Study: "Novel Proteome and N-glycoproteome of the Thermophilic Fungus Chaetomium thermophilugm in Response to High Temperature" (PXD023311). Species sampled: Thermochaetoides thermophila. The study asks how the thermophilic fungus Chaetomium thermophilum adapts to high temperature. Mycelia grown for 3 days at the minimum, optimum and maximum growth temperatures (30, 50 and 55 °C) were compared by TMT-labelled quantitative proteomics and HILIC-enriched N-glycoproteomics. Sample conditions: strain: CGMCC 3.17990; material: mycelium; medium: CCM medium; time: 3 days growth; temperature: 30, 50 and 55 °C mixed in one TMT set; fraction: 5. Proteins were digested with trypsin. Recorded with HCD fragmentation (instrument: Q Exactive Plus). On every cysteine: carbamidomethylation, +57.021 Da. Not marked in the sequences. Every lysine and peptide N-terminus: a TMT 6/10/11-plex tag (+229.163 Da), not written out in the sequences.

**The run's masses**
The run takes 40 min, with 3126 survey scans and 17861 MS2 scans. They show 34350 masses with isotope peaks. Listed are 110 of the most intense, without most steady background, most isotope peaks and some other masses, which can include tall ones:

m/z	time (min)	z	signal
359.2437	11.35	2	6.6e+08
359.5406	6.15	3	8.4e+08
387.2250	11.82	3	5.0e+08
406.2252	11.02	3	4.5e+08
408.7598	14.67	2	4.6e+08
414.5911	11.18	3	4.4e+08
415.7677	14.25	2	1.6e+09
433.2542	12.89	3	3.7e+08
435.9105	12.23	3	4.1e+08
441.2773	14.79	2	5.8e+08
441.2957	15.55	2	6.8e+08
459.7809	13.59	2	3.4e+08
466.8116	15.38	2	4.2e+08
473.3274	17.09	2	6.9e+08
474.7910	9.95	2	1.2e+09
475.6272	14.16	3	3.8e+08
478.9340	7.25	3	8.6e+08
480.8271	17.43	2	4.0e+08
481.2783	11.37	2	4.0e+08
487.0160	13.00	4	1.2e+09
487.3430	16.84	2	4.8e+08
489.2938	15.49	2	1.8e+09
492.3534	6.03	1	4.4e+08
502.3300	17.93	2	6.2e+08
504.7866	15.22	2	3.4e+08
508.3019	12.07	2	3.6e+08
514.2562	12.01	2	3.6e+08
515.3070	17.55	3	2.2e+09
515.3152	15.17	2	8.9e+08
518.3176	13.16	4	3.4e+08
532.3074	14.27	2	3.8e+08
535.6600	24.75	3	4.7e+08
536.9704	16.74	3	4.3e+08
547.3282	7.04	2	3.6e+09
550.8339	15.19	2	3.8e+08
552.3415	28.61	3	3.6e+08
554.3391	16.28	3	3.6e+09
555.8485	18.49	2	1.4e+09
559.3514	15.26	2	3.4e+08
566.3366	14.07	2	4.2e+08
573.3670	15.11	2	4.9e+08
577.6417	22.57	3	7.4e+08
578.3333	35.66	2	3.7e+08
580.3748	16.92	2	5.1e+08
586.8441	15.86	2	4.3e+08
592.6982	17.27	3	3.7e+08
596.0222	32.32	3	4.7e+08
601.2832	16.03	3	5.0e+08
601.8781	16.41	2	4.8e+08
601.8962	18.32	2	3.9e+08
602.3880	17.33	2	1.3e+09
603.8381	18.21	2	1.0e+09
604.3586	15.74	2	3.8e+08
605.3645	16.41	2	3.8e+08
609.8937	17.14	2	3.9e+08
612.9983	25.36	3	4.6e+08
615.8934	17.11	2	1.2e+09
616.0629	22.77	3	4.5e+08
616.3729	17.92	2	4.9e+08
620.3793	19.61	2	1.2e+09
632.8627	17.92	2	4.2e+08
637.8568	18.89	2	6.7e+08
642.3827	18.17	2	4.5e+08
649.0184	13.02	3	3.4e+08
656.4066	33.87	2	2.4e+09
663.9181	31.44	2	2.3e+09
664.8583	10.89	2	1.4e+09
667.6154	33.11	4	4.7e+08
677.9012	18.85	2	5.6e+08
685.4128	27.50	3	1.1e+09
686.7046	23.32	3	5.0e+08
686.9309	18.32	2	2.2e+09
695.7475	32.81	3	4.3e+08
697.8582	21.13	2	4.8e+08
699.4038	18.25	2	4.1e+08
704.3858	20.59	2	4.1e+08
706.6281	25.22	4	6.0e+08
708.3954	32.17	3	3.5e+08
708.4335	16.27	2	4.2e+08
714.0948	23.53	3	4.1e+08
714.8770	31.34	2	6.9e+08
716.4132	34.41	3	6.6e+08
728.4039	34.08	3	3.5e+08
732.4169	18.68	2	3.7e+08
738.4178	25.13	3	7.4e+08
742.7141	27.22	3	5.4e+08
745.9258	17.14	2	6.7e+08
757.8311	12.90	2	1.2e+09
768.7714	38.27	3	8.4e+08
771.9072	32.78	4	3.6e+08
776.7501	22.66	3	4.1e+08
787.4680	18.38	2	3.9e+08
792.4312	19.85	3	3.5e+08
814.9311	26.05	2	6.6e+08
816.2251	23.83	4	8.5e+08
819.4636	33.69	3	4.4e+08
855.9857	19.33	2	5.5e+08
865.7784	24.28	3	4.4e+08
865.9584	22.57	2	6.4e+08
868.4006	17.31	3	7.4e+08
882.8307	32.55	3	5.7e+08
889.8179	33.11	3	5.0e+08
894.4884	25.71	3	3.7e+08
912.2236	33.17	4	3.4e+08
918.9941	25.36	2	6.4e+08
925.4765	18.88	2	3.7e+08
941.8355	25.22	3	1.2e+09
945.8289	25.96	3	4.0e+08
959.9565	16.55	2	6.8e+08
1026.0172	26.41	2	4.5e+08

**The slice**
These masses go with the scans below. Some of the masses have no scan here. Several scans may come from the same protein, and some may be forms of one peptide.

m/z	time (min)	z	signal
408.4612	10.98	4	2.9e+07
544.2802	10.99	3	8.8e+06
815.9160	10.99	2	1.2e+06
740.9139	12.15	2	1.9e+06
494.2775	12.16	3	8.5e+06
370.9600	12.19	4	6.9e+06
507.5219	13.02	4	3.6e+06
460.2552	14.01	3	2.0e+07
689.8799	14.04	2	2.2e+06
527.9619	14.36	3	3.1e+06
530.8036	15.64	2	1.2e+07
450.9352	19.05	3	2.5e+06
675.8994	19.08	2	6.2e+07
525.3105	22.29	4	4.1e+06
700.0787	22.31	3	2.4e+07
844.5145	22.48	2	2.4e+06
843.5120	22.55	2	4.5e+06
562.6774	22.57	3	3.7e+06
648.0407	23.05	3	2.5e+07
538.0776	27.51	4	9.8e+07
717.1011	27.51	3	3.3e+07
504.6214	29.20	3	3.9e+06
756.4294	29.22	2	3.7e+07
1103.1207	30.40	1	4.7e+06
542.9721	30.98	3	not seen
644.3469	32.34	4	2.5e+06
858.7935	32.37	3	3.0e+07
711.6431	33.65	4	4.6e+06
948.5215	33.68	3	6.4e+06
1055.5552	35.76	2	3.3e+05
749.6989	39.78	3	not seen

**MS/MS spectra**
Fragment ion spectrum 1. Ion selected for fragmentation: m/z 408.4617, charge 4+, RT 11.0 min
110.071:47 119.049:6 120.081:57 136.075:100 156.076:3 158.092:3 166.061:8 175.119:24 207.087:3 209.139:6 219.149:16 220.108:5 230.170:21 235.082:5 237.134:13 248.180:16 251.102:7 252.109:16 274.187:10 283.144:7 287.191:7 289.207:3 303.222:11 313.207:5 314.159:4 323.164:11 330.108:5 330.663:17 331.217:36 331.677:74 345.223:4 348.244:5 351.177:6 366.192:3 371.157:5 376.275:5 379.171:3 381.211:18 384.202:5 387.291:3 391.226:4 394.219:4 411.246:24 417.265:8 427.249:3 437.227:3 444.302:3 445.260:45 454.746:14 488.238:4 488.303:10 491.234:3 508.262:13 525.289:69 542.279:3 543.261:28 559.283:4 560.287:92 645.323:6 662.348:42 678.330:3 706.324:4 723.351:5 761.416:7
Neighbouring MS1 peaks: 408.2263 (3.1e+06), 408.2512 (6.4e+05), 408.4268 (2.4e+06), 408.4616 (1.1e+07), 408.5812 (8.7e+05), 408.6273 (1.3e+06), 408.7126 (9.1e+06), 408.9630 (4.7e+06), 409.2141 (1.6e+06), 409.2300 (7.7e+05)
Leading candidate: TNDYFVHNHVR, probability 99%
Peaks accounted for: imm. H 110.071; imm. F 120.081; imm. Y 136.075; y1-NH3 158.092; y1 175.119; internal VH-CO 209.139; cleaved tag 230.170; internal VH 237.134; internal HN 252.109; y2 274.187; a1 303.222; y5-NH3²⁺ 323.164; b1 331.217; y5²⁺ 331.677; internal VHN 351.177; y6²⁺ 381.211; internal FVH 384.202; y3-NH3 394.219; y3 411.246; a2 417.265; b2-H2O 427.249; b2 445.260; y7²⁺ 454.746; internal VHNH 488.238; y4-NH3 508.262; y4 525.289; b3-H2O 542.279; b3-NH3 543.261; b3 560.287; y5-NH3 645.323; y5 662.348; b4-NH3 706.324; b4 723.351; y6 761.416

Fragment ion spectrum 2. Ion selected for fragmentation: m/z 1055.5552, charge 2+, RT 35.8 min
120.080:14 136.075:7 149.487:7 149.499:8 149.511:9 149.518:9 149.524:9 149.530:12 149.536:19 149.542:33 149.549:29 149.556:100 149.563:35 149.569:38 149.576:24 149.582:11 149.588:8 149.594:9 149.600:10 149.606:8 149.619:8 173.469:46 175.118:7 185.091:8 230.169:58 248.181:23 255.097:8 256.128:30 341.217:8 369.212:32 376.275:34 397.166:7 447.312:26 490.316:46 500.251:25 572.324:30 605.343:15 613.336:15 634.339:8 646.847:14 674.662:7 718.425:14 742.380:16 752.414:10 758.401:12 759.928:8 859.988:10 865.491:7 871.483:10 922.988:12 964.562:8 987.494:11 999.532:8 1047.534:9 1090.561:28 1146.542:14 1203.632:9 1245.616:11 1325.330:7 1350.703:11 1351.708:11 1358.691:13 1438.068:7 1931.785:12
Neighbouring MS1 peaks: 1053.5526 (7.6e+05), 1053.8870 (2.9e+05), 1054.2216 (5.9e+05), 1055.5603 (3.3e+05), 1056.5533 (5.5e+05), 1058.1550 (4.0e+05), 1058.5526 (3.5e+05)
Leading candidate: LNDWICDVIFN[+0.9840]NK, probability 99%
Peaks accounted for: imm. F 120.080; cleaved tag 230.169; y1 376.275; y2 490.316; b3 572.324; y3 605.343; y4 752.414; b4 758.401; y5 865.491; b5 871.483; y6 964.562; b7 1146.542; b8 1245.616; b9 1358.691

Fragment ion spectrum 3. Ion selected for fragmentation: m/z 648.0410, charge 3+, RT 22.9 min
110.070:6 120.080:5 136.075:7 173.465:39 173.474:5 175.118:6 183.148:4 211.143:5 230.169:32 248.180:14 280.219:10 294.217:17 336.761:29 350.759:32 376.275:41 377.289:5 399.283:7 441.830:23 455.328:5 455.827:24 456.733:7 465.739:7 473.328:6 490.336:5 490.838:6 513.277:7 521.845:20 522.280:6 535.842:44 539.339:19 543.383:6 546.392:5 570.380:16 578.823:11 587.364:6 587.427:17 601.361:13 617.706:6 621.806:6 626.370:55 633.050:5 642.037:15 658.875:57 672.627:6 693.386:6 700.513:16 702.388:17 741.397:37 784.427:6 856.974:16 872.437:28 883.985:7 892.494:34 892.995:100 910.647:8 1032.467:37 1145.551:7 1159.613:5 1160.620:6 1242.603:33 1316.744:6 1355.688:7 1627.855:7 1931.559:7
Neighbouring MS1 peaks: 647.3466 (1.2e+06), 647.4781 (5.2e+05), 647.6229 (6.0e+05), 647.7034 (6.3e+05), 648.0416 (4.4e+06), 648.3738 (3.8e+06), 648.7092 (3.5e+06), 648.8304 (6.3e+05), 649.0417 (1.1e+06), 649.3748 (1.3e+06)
Leading candidate: KLPLCMDSYK, probability 99%
Peaks accounted for: imm. Y 136.075; internal LP-CO 183.148; internal LP 211.143; cleaved tag 230.169; b1²⁺ 294.217; b2²⁺ 350.759; y1 376.275; b3²⁺ 399.283; b4²⁺ 455.827; b5²⁺ 535.842; y2 539.339; b1 587.427; b6²⁺ 601.361; y8²⁺ 621.806; y3 626.370; precursor-H2O³⁺ 642.037; b7²⁺ 658.875; b8-H2O²⁺ 693.386; b2 700.513; b8²⁺ 702.388; y4 741.397; y5 872.437; b4 910.647; y6 1032.467; y7 1145.551; y8 1242.603; b7 1316.744; y9 1355.688

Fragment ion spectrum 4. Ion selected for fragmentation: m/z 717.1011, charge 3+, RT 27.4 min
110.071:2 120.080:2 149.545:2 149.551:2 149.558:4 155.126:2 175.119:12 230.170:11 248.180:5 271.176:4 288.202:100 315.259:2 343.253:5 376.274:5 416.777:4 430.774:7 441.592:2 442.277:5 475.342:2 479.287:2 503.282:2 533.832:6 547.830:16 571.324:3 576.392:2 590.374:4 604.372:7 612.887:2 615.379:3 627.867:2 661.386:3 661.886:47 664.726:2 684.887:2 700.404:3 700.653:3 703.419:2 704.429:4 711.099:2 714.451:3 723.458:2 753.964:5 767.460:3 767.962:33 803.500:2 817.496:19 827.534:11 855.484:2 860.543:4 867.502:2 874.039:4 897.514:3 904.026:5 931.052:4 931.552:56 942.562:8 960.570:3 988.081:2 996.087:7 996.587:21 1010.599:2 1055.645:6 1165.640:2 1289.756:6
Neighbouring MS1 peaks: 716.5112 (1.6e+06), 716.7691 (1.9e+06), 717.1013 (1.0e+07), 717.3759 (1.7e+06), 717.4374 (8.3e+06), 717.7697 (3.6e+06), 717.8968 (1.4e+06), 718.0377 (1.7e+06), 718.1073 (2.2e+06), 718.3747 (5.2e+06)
Leading candidate: LCKPHLDLVVIDLR, probability 99%
Peaks accounted for: imm. H 110.071; y1 175.119; cleaved tag 230.170; y2-NH3 271.176; y2 288.202; a1 315.259; b1 343.253; b3²⁺ 430.774; b2 503.282; b5²⁺ 547.830; b6²⁺ 604.372; y5 615.379; b7²⁺ 661.886; precursor-H2O³⁺ 711.099; y6 714.451; b9²⁺ 767.962; b10²⁺ 817.496; y7 827.534; b3 860.543; b11²⁺ 874.039; y13²⁺ 904.026; b12²⁺ 931.552; y8 942.562; y9 1055.645; y11 1289.756

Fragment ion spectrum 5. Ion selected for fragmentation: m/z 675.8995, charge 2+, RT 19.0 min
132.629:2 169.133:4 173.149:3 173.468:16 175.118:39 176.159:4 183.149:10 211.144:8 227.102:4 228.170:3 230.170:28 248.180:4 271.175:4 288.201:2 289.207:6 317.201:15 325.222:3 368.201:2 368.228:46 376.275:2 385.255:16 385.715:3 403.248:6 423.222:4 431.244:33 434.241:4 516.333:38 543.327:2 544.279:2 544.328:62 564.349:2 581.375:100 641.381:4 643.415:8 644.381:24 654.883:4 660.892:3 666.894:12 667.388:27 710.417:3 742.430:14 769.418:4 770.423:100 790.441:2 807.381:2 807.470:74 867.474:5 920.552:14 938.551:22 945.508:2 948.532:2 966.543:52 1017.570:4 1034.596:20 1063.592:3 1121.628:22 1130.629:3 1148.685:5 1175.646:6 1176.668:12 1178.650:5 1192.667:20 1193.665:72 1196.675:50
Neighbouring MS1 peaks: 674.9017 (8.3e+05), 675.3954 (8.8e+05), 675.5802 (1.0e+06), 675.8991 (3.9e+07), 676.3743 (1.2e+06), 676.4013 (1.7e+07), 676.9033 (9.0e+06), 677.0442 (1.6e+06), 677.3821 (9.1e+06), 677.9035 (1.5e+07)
Leading candidate: SNLPEPVPIR, probability 99%
Peaks accounted for: y1 175.118; internal LP-CO 183.149; internal LP 211.144; internal PE 227.102; cleaved tag 230.170; y2-NH3 271.175; y2 288.201; a1 289.207; b1 317.201; y3-NH3 368.228; y3 385.255; a2 403.248; internal PEPV 423.222; b2 431.244; a3 516.333; b3 544.328; y5-NH3 564.349; y5 581.375; b4 641.381; precursor-H2O²⁺ 666.894; precursor-NH3²⁺ 667.388; y6 710.417; a5 742.430; b5 770.423; y7-NH3 790.441; y7 807.470; b6 867.474; y8 920.552; a7 938.551; b7-H2O 948.532; b7 966.543; y9-NH3 1017.570; y9 1034.596; b8 1063.592

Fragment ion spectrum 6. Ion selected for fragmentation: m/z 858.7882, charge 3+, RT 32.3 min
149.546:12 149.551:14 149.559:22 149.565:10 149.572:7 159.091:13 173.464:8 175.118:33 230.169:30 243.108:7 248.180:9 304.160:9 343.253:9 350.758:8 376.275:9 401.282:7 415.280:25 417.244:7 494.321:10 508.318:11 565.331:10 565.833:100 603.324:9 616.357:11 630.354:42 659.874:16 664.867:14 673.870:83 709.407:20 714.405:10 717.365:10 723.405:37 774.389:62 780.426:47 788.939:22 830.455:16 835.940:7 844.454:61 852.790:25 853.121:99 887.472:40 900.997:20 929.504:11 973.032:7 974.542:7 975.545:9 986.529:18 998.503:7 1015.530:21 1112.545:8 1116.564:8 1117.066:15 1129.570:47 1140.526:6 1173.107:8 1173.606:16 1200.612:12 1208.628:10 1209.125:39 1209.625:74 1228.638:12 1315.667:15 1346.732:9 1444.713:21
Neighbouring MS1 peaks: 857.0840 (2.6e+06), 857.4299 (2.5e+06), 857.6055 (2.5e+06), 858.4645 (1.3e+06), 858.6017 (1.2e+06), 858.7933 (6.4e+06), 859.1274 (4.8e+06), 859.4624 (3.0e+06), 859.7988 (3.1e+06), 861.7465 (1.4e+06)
Leading candidate: LKEWDESVNQLGNWIER, probability 90%
Peaks accounted for: imm. W 159.091; y1 175.118; cleaved tag 230.169; internal NQ 243.108; y2 304.160; b1 343.253; b2²⁺ 350.758; b3²⁺ 415.280; y3 417.244; b4²⁺ 508.318; b5²⁺ 565.833; y4 603.324; b6²⁺ 630.354; b7-H2O²⁺ 664.867; b7²⁺ 673.870; b8-H2O²⁺ 714.405; y5 717.365; b8²⁺ 723.405; y6 774.389; b9²⁺ 780.426; b10-NH3²⁺ 835.940; b10²⁺ 844.454; precursor-H2O³⁺ 852.790; precursor-NH3³⁺ 853.121; y7 887.472; b11²⁺ 900.997; b12²⁺ 929.504; b13²⁺ 986.529; y8-NH3 998.503; y8 1015.530; y9-NH3 1112.545; y16²⁺ 1116.564; y16²⁺ M+1 1117.066; y9 1129.570; y10 1228.638; y11 1315.667; b7 1346.732; y12 1444.713

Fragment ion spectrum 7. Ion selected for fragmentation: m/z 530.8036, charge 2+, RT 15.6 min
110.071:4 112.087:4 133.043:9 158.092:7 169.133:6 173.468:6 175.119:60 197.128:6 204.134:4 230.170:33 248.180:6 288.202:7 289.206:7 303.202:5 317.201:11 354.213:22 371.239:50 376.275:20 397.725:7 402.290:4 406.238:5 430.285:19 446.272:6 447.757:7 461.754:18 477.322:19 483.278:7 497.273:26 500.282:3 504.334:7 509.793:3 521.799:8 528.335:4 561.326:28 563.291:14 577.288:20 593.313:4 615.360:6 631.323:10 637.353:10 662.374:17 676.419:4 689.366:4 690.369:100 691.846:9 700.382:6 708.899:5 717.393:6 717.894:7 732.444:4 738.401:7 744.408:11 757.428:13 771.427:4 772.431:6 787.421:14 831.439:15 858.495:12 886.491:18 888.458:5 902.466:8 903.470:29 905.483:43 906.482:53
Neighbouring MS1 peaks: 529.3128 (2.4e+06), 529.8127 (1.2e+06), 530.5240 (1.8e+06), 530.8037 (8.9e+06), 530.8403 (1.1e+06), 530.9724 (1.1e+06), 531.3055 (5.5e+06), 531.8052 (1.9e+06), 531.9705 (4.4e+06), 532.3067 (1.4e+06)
Leading candidate: SIMEPVR, probability 99%
Peaks accounted for: imm. R-NH3 112.087; y1-NH3 158.092; internal PV-CO 169.133; y1 175.119; internal PV 197.128; cleaved tag 230.170; a1 289.206; b1 317.201; y3-NH3 354.213; y3 371.239; a2 402.290; b2 430.285; y4 500.282; precursor-H2O²⁺ 521.799; b3 561.326; y5 631.323; a4 662.374; b4 690.369; y6 744.408; b5 787.421; a6 858.495; b6 886.491

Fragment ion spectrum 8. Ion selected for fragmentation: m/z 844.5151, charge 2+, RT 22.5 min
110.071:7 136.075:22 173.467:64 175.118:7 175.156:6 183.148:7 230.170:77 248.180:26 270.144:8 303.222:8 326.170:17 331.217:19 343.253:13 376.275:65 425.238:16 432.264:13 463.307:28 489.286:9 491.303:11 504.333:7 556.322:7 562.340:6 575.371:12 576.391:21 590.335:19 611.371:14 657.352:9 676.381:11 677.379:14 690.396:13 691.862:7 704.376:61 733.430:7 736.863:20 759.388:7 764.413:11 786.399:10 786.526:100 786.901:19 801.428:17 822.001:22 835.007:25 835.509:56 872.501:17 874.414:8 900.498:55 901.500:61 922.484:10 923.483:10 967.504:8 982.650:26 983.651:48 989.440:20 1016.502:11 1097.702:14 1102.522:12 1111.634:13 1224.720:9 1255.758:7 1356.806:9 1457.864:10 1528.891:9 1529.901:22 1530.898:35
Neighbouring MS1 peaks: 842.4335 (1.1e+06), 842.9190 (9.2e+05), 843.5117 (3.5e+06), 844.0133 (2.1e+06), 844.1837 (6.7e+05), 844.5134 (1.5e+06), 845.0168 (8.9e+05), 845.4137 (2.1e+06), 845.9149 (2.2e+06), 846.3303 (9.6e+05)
Leading candidate: TTGTNPVPILSK at M+2, probability 99%
Peaks accounted for: cleaved tag 230.170; a1 303.222; b1 331.217; y1 376.275; b2 432.264; y2 463.307; b3 489.286; a4 562.340; y3 576.391; b4 590.335; a5 676.381; a5 M+1 677.379; b5 704.376; y5 786.526; b6 801.428; a7 872.501; b7 900.498; b7 M+1 901.500; y7 982.650; y7 M+1 983.651

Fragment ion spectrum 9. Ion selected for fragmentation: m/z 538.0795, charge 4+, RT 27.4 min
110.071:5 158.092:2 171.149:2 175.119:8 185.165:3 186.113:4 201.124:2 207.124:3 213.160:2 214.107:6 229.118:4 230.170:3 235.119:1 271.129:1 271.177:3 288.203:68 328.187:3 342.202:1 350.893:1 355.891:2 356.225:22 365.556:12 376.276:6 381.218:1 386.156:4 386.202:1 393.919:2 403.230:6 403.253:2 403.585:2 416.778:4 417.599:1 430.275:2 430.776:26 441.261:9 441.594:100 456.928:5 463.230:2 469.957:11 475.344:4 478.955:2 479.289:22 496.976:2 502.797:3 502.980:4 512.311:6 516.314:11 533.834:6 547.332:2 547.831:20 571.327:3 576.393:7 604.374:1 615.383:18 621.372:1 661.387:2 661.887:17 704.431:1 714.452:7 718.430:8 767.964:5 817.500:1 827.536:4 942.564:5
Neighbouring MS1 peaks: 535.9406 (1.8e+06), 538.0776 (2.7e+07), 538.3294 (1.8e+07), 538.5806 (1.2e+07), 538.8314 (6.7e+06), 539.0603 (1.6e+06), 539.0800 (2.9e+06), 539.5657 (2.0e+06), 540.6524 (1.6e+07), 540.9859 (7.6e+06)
The same neutral mass as scan 4, in a different charge state and at about the same time. The peaks in common include scan 4's b9²⁺, b10²⁺, y1, y2, y5, y6, y7 and y8.
Leading candidate: LCKPHLDLVVIDLR, probability 99%
Peaks accounted for: imm. H 110.071; y1-NH3 158.092; y1 175.119; internal LV-CO 185.165; internal LD-CO 201.124; internal PH-CO 207.124; internal LV 213.160; internal LD 229.118; cleaved tag 230.170; internal PH 235.119; y2-NH3 271.177; y2 288.203; internal DLV 328.187; internal LDL 342.202; b5³⁺ 365.556; y3-NH3 386.202; y3 403.230; b6³⁺ 403.253; b6³⁺ M+1 403.585; b3²⁺ 430.776; b7³⁺ 441.594; internal PHLD 463.230; b8³⁺ 479.289; b9³⁺ 512.311; y4 516.314; b5²⁺ 547.831; b6²⁺ 604.374; y5 615.383; b12³⁺ 621.372; b7²⁺ 661.887; y6 714.452; b8²⁺ 718.430; b9²⁺ 767.964; b10²⁺ 817.500; y7 827.536; y8 942.564

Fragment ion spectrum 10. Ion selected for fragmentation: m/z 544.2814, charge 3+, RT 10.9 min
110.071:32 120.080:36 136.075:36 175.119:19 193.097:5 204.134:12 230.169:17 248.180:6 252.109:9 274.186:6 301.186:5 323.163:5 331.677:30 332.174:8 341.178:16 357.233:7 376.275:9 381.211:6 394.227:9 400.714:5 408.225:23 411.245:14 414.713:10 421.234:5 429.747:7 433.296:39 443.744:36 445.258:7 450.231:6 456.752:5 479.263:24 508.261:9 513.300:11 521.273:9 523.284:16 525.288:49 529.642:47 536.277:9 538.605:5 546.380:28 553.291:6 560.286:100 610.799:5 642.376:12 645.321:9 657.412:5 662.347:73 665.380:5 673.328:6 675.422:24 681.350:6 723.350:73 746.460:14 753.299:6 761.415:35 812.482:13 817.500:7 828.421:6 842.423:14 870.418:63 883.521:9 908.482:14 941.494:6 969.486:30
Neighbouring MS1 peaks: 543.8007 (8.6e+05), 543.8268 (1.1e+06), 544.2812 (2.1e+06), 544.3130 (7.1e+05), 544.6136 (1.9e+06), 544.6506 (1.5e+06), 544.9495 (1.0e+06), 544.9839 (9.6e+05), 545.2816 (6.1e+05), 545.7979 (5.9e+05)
Same neutral mass as scan 1, in a different charge state and at about the same time. Shared peaks include scan 1's y1, y2, y3, y4, y5, y5²⁺, y6 and y6²⁺.
Leading candidate: TNDYFVHNHVR, probability 99%
Peaks accounted for: imm. H 110.071; imm. F 120.080; imm. Y 136.075; y1 175.119; cleaved tag 230.169; internal HN 252.109; y2 274.186; y5-NH3²⁺ 323.163; y5²⁺ 331.677; y6²⁺ 381.211; y3 411.245; b2 445.258; y4-NH3 508.261; y4 525.288; y8²⁺ 536.277; precursor-NH3³⁺ 538.605; b3 560.286; b8²⁺ 610.799; y5-NH3 645.321; y5 662.347; b4 723.350; y6 761.415; a5 842.423; b5 870.418; y7 908.482; a6 941.494; b6 969.486

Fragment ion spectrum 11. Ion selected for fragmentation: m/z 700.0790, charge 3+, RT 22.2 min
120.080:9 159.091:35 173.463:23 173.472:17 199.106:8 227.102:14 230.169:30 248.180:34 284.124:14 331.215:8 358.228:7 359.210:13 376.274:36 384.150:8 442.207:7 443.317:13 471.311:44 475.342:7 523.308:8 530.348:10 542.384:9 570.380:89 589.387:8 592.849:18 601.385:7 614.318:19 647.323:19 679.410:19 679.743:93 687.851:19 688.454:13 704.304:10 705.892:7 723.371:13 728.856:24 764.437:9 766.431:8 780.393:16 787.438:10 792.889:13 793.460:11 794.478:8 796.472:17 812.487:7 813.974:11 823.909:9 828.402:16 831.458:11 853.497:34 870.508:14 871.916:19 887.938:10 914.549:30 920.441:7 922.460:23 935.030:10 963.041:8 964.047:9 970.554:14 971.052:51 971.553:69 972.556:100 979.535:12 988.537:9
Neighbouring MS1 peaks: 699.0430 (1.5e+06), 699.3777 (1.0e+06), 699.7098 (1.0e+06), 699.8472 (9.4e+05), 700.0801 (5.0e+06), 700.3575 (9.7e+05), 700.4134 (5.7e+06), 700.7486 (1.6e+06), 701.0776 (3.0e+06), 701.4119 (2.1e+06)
Leading candidate: ELVESLAGRPEAQLK, probability 99%
Peaks accounted for: cleaved tag 230.169; a1 331.215; b1 359.210; y1 376.274; b9²⁺ 592.849; y4 688.454; b11²⁺ 705.892; y12²⁺ 764.437; b5 787.438; y13²⁺ 813.974; y14²⁺ 870.508; y6 914.549; b7 971.553

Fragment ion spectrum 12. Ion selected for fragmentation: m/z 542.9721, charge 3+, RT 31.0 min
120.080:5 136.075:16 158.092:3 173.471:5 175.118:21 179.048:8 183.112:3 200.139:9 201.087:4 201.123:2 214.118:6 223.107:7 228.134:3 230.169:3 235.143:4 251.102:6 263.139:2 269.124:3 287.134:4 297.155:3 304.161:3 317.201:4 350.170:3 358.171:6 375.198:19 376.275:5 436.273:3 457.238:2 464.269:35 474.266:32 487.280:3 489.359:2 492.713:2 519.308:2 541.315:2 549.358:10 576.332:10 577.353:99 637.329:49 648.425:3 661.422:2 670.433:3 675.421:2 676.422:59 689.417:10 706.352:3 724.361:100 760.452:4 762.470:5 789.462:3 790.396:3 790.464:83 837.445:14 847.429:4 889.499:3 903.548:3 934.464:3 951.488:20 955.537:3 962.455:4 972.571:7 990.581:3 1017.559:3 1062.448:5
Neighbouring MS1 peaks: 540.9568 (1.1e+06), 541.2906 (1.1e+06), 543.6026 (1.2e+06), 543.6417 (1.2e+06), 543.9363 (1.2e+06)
Leading candidate: SFLVNISYVAER, probability 99%
Peaks accounted for: imm. F 120.080; imm. Y 136.075; y1-NH3 158.092; y1 175.118; internal IS-H2O 183.112; internal NI-CO 200.139; internal AE 201.087; internal IS 201.123; internal VN 214.118; internal SY-CO 223.107; internal NI 228.134; cleaved tag 230.169; internal YV-CO 235.143; internal SY 251.102; internal YV 263.139; y2-NH3 287.134; y2 304.161; b1 317.201; internal SYV 350.170; y3-NH3 358.171; y3 375.198; a2 436.273; y4-NH3 457.238; b2 464.269; y4 474.266; a3 549.358; b3 577.353; y5 637.329; a4 648.425; b4 676.422; y6-H2O 706.352; y6 724.361; a5 762.470; b5 790.464; y7 837.445; b6 903.548; y8-NH3 934.464; y8 951.488; b7-H2O 972.571; b7 990.581

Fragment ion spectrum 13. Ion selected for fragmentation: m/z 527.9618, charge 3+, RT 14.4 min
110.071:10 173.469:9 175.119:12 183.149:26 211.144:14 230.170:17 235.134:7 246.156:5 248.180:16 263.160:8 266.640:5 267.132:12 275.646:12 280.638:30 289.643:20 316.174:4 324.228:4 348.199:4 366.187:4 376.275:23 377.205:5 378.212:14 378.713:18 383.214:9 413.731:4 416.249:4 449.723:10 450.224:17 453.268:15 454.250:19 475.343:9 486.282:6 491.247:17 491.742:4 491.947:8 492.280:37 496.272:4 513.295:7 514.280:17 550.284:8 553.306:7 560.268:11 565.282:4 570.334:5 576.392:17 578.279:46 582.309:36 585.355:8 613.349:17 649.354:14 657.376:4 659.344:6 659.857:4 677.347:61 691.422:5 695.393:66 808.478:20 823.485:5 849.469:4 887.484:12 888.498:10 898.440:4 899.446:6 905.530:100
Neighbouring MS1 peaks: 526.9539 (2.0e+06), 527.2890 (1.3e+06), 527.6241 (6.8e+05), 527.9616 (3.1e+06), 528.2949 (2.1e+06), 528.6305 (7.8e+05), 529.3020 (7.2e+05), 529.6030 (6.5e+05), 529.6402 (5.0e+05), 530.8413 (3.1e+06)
Leading candidate: M[+15.9949]NSVPILQAHAR, probability 99%
Peaks accounted for: imm. H 110.071; y1 175.119; internal PI-CO 183.149; internal PI 211.144; cleaved tag 230.170; y2 246.156; internal PIL 324.228; y6²⁺ 348.199; y3-NH3 366.187; b1 377.205; y3 383.214; y8²⁺ 453.268; y4 454.250; b2 491.247; b3-CH4SO 514.280; a3 550.284; b3-H2O 560.268; y5-NH3 565.282; b3 578.279; y5 582.309; b4-CH4SO 613.349; a4 649.354; b10-H2O²⁺ 659.857; b4 677.347; y6 695.393; y7 808.478; b6-CH4SO 823.485; b6 887.484; y8-NH3 888.498; y8 905.530

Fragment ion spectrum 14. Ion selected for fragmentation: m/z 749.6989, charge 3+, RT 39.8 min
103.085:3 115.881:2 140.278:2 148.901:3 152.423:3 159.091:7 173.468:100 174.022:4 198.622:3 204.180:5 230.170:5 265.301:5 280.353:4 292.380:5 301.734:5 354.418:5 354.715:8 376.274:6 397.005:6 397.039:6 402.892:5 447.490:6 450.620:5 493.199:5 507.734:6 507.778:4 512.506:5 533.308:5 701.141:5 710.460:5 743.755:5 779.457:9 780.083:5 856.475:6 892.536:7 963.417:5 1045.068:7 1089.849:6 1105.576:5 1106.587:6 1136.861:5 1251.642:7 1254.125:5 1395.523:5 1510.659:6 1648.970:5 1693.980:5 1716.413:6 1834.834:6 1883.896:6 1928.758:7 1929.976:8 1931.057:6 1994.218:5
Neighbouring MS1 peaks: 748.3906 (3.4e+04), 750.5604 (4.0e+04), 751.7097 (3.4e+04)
Leading candidate: unknown

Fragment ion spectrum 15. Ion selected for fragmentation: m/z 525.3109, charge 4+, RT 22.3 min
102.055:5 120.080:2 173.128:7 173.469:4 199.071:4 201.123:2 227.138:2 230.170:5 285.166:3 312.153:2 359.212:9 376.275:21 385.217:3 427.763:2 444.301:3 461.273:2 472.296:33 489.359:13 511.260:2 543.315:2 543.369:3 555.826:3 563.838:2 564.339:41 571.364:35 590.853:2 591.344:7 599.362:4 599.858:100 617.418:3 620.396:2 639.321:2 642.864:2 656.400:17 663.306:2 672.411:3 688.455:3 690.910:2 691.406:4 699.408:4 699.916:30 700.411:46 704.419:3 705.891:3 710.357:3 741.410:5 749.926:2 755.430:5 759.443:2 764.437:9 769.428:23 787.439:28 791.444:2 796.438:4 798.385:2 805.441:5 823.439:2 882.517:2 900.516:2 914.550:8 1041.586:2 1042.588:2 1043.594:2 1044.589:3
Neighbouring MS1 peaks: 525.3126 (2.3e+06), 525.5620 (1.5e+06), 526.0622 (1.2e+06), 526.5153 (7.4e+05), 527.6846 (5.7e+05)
Same neutral mass as scan 11, at another charge and at about the same time. Shared peaks include that scan's b1, b5, b11²⁺, y1, y4, y6 and y12²⁺.
Leading candidate: ELVESLAGRPEAQLK, probability 99%
Peaks accounted for: imm. E 102.055; internal SL-CO 173.128; internal SL 201.123; cleaved tag 230.170; internal AGR 285.166; b1 359.212; y1 376.275; a2 444.301; b2 472.296; y2 489.359; a3 543.369; y8-NH3²⁺ 555.826; y8²⁺ 564.339; b3 571.364; y9-H2O²⁺ 590.853; y9-NH3²⁺ 591.344; y9²⁺ 599.858; y3 617.418; y10²⁺ 656.400; a4 672.411; y4 688.455; y11-H2O²⁺ 690.910; y11-NH3²⁺ 691.406; y11²⁺ 699.916; b4 700.411; b11²⁺ 705.891; b12²⁺ 741.410; y12-H2O²⁺ 755.430; a5 759.443; y12²⁺ 764.437; b5-H2O 769.428; b5 787.439; b13-H2O²⁺ 796.438; b13²⁺ 805.441; b6-H2O 882.517; b6 900.516; y6 914.550

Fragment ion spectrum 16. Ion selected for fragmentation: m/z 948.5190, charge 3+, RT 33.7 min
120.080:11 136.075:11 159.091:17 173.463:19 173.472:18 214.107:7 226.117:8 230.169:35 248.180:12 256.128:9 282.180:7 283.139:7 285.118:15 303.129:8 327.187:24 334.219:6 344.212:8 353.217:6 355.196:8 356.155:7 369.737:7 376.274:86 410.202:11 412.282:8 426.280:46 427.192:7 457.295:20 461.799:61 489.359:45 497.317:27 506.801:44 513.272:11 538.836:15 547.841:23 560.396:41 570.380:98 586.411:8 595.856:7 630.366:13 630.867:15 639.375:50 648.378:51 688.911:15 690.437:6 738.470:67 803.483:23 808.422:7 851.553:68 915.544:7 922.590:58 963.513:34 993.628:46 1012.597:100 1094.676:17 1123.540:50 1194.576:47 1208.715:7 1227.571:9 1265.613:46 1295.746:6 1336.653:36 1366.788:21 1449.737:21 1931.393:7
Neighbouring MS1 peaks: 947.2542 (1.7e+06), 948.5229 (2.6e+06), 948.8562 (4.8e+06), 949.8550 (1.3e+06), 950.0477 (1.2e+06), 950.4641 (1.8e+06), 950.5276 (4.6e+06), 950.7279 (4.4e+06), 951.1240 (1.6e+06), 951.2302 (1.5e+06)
Leading candidate: NIIPAIAATNSVIAAACCNEALK, probability 99%
Peaks accounted for: cleaved tag 230.169; internal IPA 282.180; internal TNS-H2O 285.118; internal TNS 303.129; b1 344.212; internal PAIA 353.217; y1 376.274; b2 457.295; y2 489.359; y3 560.396; b3 570.380; b5 738.470; y5 803.483; b6 851.553; b7 922.590; y6 963.513; b8 993.628; b9 1094.676; y7 1123.540; y8 1194.576; b10 1208.715; y9 1265.613; b11 1295.746; y10 1336.653; y11 1449.737

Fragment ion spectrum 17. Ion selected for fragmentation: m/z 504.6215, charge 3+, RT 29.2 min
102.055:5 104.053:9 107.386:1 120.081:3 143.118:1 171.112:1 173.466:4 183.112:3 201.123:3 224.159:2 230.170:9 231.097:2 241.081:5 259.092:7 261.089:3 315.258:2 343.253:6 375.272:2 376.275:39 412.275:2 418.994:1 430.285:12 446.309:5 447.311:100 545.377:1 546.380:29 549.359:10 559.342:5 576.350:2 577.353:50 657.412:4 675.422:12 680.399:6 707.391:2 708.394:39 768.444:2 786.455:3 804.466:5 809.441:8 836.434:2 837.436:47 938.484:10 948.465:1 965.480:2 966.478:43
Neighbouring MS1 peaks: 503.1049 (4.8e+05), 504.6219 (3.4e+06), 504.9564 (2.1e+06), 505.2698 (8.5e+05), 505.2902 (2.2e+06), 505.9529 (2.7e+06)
Leading candidate: LSFMEEVAK, probability 99%
Peaks accounted for: imm. E 102.055; imm. M 104.053; imm. F 120.081; internal VA-CO 143.118; internal VA 171.112; y2²⁺ 224.159; cleaved tag 230.170; internal EE-CO 231.097; internal EE-H2O 241.081; internal EE 259.092; internal ME 261.089; a1 315.258; b1 343.253; y1 376.275; b2-H2O 412.275; b2 430.285; y2 447.311; y3 546.380; a3 549.359; b3-H2O 559.342; b3 577.353; y4-H2O 657.412; y4 675.422; a4 680.399; b4 708.394; y5-H2O 786.455; y5 804.466; a5 809.441; b5 837.436; a6 938.484; b6-H2O 948.465; b6 966.478

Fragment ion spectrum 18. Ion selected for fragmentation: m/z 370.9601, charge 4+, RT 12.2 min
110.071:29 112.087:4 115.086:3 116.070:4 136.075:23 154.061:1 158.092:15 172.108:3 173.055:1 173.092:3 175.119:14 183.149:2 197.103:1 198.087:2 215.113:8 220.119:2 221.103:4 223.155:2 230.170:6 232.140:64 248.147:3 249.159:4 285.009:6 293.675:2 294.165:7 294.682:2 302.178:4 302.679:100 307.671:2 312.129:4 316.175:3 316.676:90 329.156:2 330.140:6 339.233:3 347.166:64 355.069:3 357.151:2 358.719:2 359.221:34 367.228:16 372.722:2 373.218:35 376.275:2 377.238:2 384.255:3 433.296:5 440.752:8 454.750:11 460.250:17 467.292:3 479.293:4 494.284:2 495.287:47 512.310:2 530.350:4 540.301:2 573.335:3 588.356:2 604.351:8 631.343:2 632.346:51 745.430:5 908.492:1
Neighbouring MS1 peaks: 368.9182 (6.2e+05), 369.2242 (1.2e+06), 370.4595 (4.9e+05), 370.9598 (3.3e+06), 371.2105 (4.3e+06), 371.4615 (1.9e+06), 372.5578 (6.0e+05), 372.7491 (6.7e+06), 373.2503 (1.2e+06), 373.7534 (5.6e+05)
Leading candidate: HQHIYIIDGR, probability 99%
Peaks accounted for: imm. H 110.071; imm. R-NH3 112.087; imm. Y 136.075; y1-NH3 158.092; internal DG 173.055; y1 175.119; y2-NH3 215.113; cleaved tag 230.170; y2 232.140; b2²⁺ 248.147; b3-H2O²⁺ 307.671; b3²⁺ 316.676; y3-H2O 329.156; y3-NH3 330.140; a1 339.233; y3 347.166; b1 367.228; b4²⁺ 373.218; b5²⁺ 454.750; y4 460.250; a2 467.292; b2 495.287; y5 573.335; a3 604.351; b3 632.346; b4 745.430; b5 908.492

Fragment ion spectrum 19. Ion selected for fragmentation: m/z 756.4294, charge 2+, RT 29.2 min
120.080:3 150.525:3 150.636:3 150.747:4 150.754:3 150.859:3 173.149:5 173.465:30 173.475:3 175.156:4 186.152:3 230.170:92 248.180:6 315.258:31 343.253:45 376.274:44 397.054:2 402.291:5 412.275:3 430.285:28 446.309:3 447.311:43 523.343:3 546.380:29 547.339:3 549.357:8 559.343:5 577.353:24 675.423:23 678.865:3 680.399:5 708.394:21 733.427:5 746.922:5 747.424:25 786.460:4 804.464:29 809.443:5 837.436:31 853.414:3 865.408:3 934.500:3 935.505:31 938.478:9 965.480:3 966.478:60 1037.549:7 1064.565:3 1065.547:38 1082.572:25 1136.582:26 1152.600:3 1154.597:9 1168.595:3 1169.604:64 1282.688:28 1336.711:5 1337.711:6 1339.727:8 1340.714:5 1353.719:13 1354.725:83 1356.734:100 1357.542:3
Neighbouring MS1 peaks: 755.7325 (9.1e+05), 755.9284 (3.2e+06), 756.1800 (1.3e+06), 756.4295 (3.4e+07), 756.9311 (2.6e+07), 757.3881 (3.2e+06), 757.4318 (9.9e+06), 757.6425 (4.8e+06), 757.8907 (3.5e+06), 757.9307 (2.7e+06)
Same neutral mass as scan 17, in a different charge state and at about the same time. Shared peaks include that scan's b4, b5, b6, y1, y2, y3, y4 and y5.
Leading candidate: LSFMEEVAK, probability 99%
Peaks accounted for: imm. F 120.080; cleaved tag 230.170; a1 315.258; b1 343.253; y1 376.274; a2 402.291; b2-H2O 412.275; b2 430.285; y2 447.311; y3 546.380; a3 549.357; b3-H2O 559.343; b3 577.353; y4 675.423; a4 680.399; b4 708.394; precursor-H2O²⁺ 747.424; y5-H2O 786.460; y5 804.464; a5 809.443; b5 837.436; y6 935.505; a6 938.478; b6 966.478; a7 1037.549; y7-H2O 1064.565; b7 1065.547; y7 1082.572; b8 1136.582; y8 1169.604

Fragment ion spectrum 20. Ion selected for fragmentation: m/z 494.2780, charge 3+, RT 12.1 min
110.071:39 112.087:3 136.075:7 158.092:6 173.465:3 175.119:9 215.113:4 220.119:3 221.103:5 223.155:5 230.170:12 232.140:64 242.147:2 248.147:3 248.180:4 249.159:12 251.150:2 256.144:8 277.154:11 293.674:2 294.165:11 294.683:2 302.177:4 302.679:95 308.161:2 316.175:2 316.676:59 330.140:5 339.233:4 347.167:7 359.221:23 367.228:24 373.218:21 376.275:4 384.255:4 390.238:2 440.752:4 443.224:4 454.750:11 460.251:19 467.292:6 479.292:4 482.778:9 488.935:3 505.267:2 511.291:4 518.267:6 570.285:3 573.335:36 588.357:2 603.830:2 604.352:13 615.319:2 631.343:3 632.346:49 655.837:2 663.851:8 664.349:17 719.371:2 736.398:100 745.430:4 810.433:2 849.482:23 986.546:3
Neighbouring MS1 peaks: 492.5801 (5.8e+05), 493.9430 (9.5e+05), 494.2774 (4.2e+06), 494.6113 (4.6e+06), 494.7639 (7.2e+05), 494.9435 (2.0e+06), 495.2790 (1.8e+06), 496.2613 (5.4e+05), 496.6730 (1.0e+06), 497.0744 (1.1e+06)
The same neutral mass as scan 18, at another charge and at about the same time. Shared peaks include that scan's b4, b4²⁺, b5²⁺, y1, y2, y3, y4 and y5.
Leading candidate: HQHIYIIDGR, probability 99%
Peaks accounted for: imm. H 110.071; imm. R-NH3 112.087; imm. Y 136.075; y1-NH3 158.092; y1 175.119; y2-NH3 215.113; internal HI-CO 223.155; cleaved tag 230.170; y2 232.140; b2²⁺ 248.147; internal IY-CO 249.159; internal HI 251.150; internal IY 277.154; b3-NH3²⁺ 308.161; b3²⁺ 316.676; y3-NH3 330.140; a1 339.233; y3 347.167; b1 367.228; b4²⁺ 373.218; internal IYI 390.238; y4-NH3 443.224; b5²⁺ 454.750; y4 460.251; a2 467.292; internal YIID 505.267; b6²⁺ 511.291; y5 573.335; a3 604.352; b3-NH3 615.319; b3 632.346; y6-NH3 719.371; y6 736.398; b4 745.430; y7 849.482; y8 986.546

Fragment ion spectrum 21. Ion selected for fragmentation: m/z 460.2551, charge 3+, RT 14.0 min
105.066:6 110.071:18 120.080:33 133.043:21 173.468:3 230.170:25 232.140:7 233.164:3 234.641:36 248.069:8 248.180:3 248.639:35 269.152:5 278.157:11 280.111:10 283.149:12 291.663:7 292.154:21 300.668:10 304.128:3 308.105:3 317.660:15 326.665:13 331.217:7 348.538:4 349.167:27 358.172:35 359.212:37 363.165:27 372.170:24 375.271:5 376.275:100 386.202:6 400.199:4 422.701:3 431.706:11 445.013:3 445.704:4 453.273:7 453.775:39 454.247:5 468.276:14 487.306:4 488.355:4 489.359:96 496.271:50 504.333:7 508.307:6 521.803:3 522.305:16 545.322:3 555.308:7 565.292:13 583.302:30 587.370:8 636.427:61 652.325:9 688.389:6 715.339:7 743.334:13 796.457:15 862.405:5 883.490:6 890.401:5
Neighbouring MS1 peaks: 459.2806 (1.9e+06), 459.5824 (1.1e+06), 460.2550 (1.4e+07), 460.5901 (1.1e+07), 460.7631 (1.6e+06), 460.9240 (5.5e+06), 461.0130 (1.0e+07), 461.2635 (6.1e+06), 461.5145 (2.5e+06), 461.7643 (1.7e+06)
Leading candidate: EHSCFLK, probability 99%
Peaks accounted for: imm. H 110.071; imm. F 120.080; imm. C(cam) 133.043; cleaved tag 230.170; internal SC 248.069; b2²⁺ 248.639; internal CF-CO 280.111; b3-H2O²⁺ 283.149; b3²⁺ 292.154; internal CF 308.105; a1 331.217; b1 359.212; b4-H2O²⁺ 363.165; b4²⁺ 372.170; y1 376.275; b5²⁺ 445.704; a2 468.276; y2 489.359; b2 496.271; a3 555.308; b3-H2O 565.292; b3 583.302; y3 636.427; a4 715.339; b4 743.334; y4 796.457; a5 862.405; y5 883.490; b5 890.401

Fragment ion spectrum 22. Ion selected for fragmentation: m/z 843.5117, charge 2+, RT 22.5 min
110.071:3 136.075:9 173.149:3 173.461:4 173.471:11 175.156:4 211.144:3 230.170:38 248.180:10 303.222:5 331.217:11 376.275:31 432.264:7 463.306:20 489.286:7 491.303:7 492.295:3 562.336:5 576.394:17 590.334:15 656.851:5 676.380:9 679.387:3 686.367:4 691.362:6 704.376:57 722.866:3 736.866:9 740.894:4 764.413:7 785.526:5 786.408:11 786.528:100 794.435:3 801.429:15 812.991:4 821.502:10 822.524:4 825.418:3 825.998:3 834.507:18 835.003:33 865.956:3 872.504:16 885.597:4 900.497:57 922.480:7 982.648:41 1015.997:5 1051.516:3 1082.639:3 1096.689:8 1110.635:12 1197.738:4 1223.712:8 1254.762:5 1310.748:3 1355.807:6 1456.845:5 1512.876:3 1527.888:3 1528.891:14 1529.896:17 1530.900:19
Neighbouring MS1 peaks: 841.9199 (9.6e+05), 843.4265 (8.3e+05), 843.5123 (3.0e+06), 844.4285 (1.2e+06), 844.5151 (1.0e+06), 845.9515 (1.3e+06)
Leading candidate: TTGTNPVPILSK, probability 99%
Peaks accounted for: internal PI 211.144; cleaved tag 230.170; a1 303.222; b1 331.217; y1 376.275; b2 432.264; y2 463.306; b3 489.286; a4 562.336; y3 576.394; b4 590.334; a5 676.380; b5-H2O 686.367; b5 704.376; y5 786.528; b6 801.429; precursor-H2O²⁺ 834.507; precursor-NH3²⁺ 835.003; a7 872.504; y6 885.597; b7 900.497; y7 982.648; a9 1082.639; y8 1096.689; b9 1110.635; y9 1197.738; b10 1223.712; y10 1254.762; b11 1310.748; y11 1355.807

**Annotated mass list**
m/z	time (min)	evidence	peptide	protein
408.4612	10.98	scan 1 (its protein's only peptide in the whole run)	TNDYFVHNHVR	Serine/threonine-protein phosphatase (G0SGT5) (rests on one peptide)
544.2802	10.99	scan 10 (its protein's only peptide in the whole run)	TNDYFVHNHVR	Serine/threonine-protein phosphatase (G0SGT5) (rests on one peptide)
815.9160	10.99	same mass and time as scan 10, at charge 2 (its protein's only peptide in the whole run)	TNDYFVHNHVR	Serine/threonine-protein phosphatase (G0SGT5) (rests on one peptide)
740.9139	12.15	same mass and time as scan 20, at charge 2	HQHIYIIDGR	Rhodanese domain-containing protein (G0SFT0)
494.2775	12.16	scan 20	HQHIYIIDGR	Rhodanese domain-containing protein (G0SFT0)
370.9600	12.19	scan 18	HQHIYIIDGR	Rhodanese domain-containing protein (G0SFT0)
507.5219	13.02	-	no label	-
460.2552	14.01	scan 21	EHSCFLK	NADH:ubiquinone reductase (non-electrogenic) (G0S6X2)
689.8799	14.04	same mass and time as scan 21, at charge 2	EHSCFLK	NADH:ubiquinone reductase (non-electrogenic) (G0S6X2)
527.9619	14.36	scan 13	M[+15.9949]NSVPILQAHAR	26S proteasome regulatory subunit rpn9-like protein (G0SB34)
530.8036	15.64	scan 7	SIMEPVR	NADH:ubiquinone reductase (non-electrogenic) (G0S6X2)
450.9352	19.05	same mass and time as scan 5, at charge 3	SNLPEPVPIR	Carnitine O-acetyltransferase, mitochondrial (G0S646)
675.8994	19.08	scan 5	SNLPEPVPIR	Carnitine O-acetyltransferase, mitochondrial (G0S646)
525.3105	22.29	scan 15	ELVESLAGRPEAQLK	NEDD8-activating enzyme E1 catalytic subunit (G0SCF8)
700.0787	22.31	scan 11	ELVESLAGRPEAQLK	NEDD8-activating enzyme E1 catalytic subunit (G0SCF8)
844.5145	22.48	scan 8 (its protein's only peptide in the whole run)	TTGTNPVPILSK at M+2	Uncharacterized protein (G0SG85) (rests on one peptide)
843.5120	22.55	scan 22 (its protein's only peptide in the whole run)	TTGTNPVPILSK	Uncharacterized protein (G0SG85) (rests on one peptide)
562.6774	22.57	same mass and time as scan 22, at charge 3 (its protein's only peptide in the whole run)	TTGTNPVPILSK	Uncharacterized protein (G0SG85) (rests on one peptide)
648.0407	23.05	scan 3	KLPLCMDSYK	Carnitine O-acetyltransferase, mitochondrial (G0S646)
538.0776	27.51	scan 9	LCKPHLDLVVIDLR	Rhodanese domain-containing protein (G0SFT0)
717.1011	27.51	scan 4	LCKPHLDLVVIDLR	Rhodanese domain-containing protein (G0SFT0)
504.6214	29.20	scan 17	LSFMEEVAK	26S proteasome regulatory subunit rpn9-like protein (G0SB34)
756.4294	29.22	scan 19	LSFMEEVAK	26S proteasome regulatory subunit rpn9-like protein (G0SB34)
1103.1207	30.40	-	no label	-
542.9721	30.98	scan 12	SFLVNISYVAER	Rhodanese domain-containing protein (G0SFT0)
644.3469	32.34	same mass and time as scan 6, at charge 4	LKEWDESVNQLGNWIER	26S proteasome regulatory subunit rpn9-like protein (G0SB34)
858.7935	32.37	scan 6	LKEWDESVNQLGNWIER	26S proteasome regulatory subunit rpn9-like protein (G0SB34)
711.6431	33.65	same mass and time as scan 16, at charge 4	NIIPAIAATNSVIAAACCNEALK	NEDD8-activating enzyme E1 catalytic subunit (G0SCF8)
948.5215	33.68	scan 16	NIIPAIAATNSVIAAACCNEALK	NEDD8-activating enzyme E1 catalytic subunit (G0SCF8)
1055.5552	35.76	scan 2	LNDWICDVIFN[+0.9840]NK	Carnitine O-acetyltransferase, mitochondrial (G0S646)
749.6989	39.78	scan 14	no label	-

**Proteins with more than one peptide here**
- Scans 2, 3 and 5: 3 peptides of Carnitine O-acetyltransferase, mitochondrial (CTHT_0034140, G0S646, Chaetomium thermophilum). These scans cover residues 162-171, 338-350 and 360-369 of its 611 residues.
- Scans 4, 9, 12, 18 and 20: 3 peptides of Rhodanese domain-containing protein (CTHT_0072010, G0SFT0, Chaetomium thermophilum). These scans cover residues 58-71, 200-211 and 216-225 of its 332 residues.
- Scans 6, 13, 17 and 19: 3 peptides of 26S proteasome regulatory subunit rpn9-like protein (CTHT_0048730, G0SB34, Chaetomium thermophilum). These scans cover residues 93-101, 258-269 and 356-372 of its 380 residues.
- Scans 7 and 21: 2 peptides of NADH:ubiquinone reductase (non-electrogenic) (CTHT_0027180, G0S6X2, Chaetomium thermophilum). These scans cover residues 168-174 and 241-247 of its 580 residues.
- Scans 11, 15 and 16: 2 peptides of NEDD8-activating enzyme E1 catalytic subunit (CTHT_0057060, G0SCF8, Chaetomium thermophilum). These scans cover residues 277-299 and 361-375 of its 438 residues.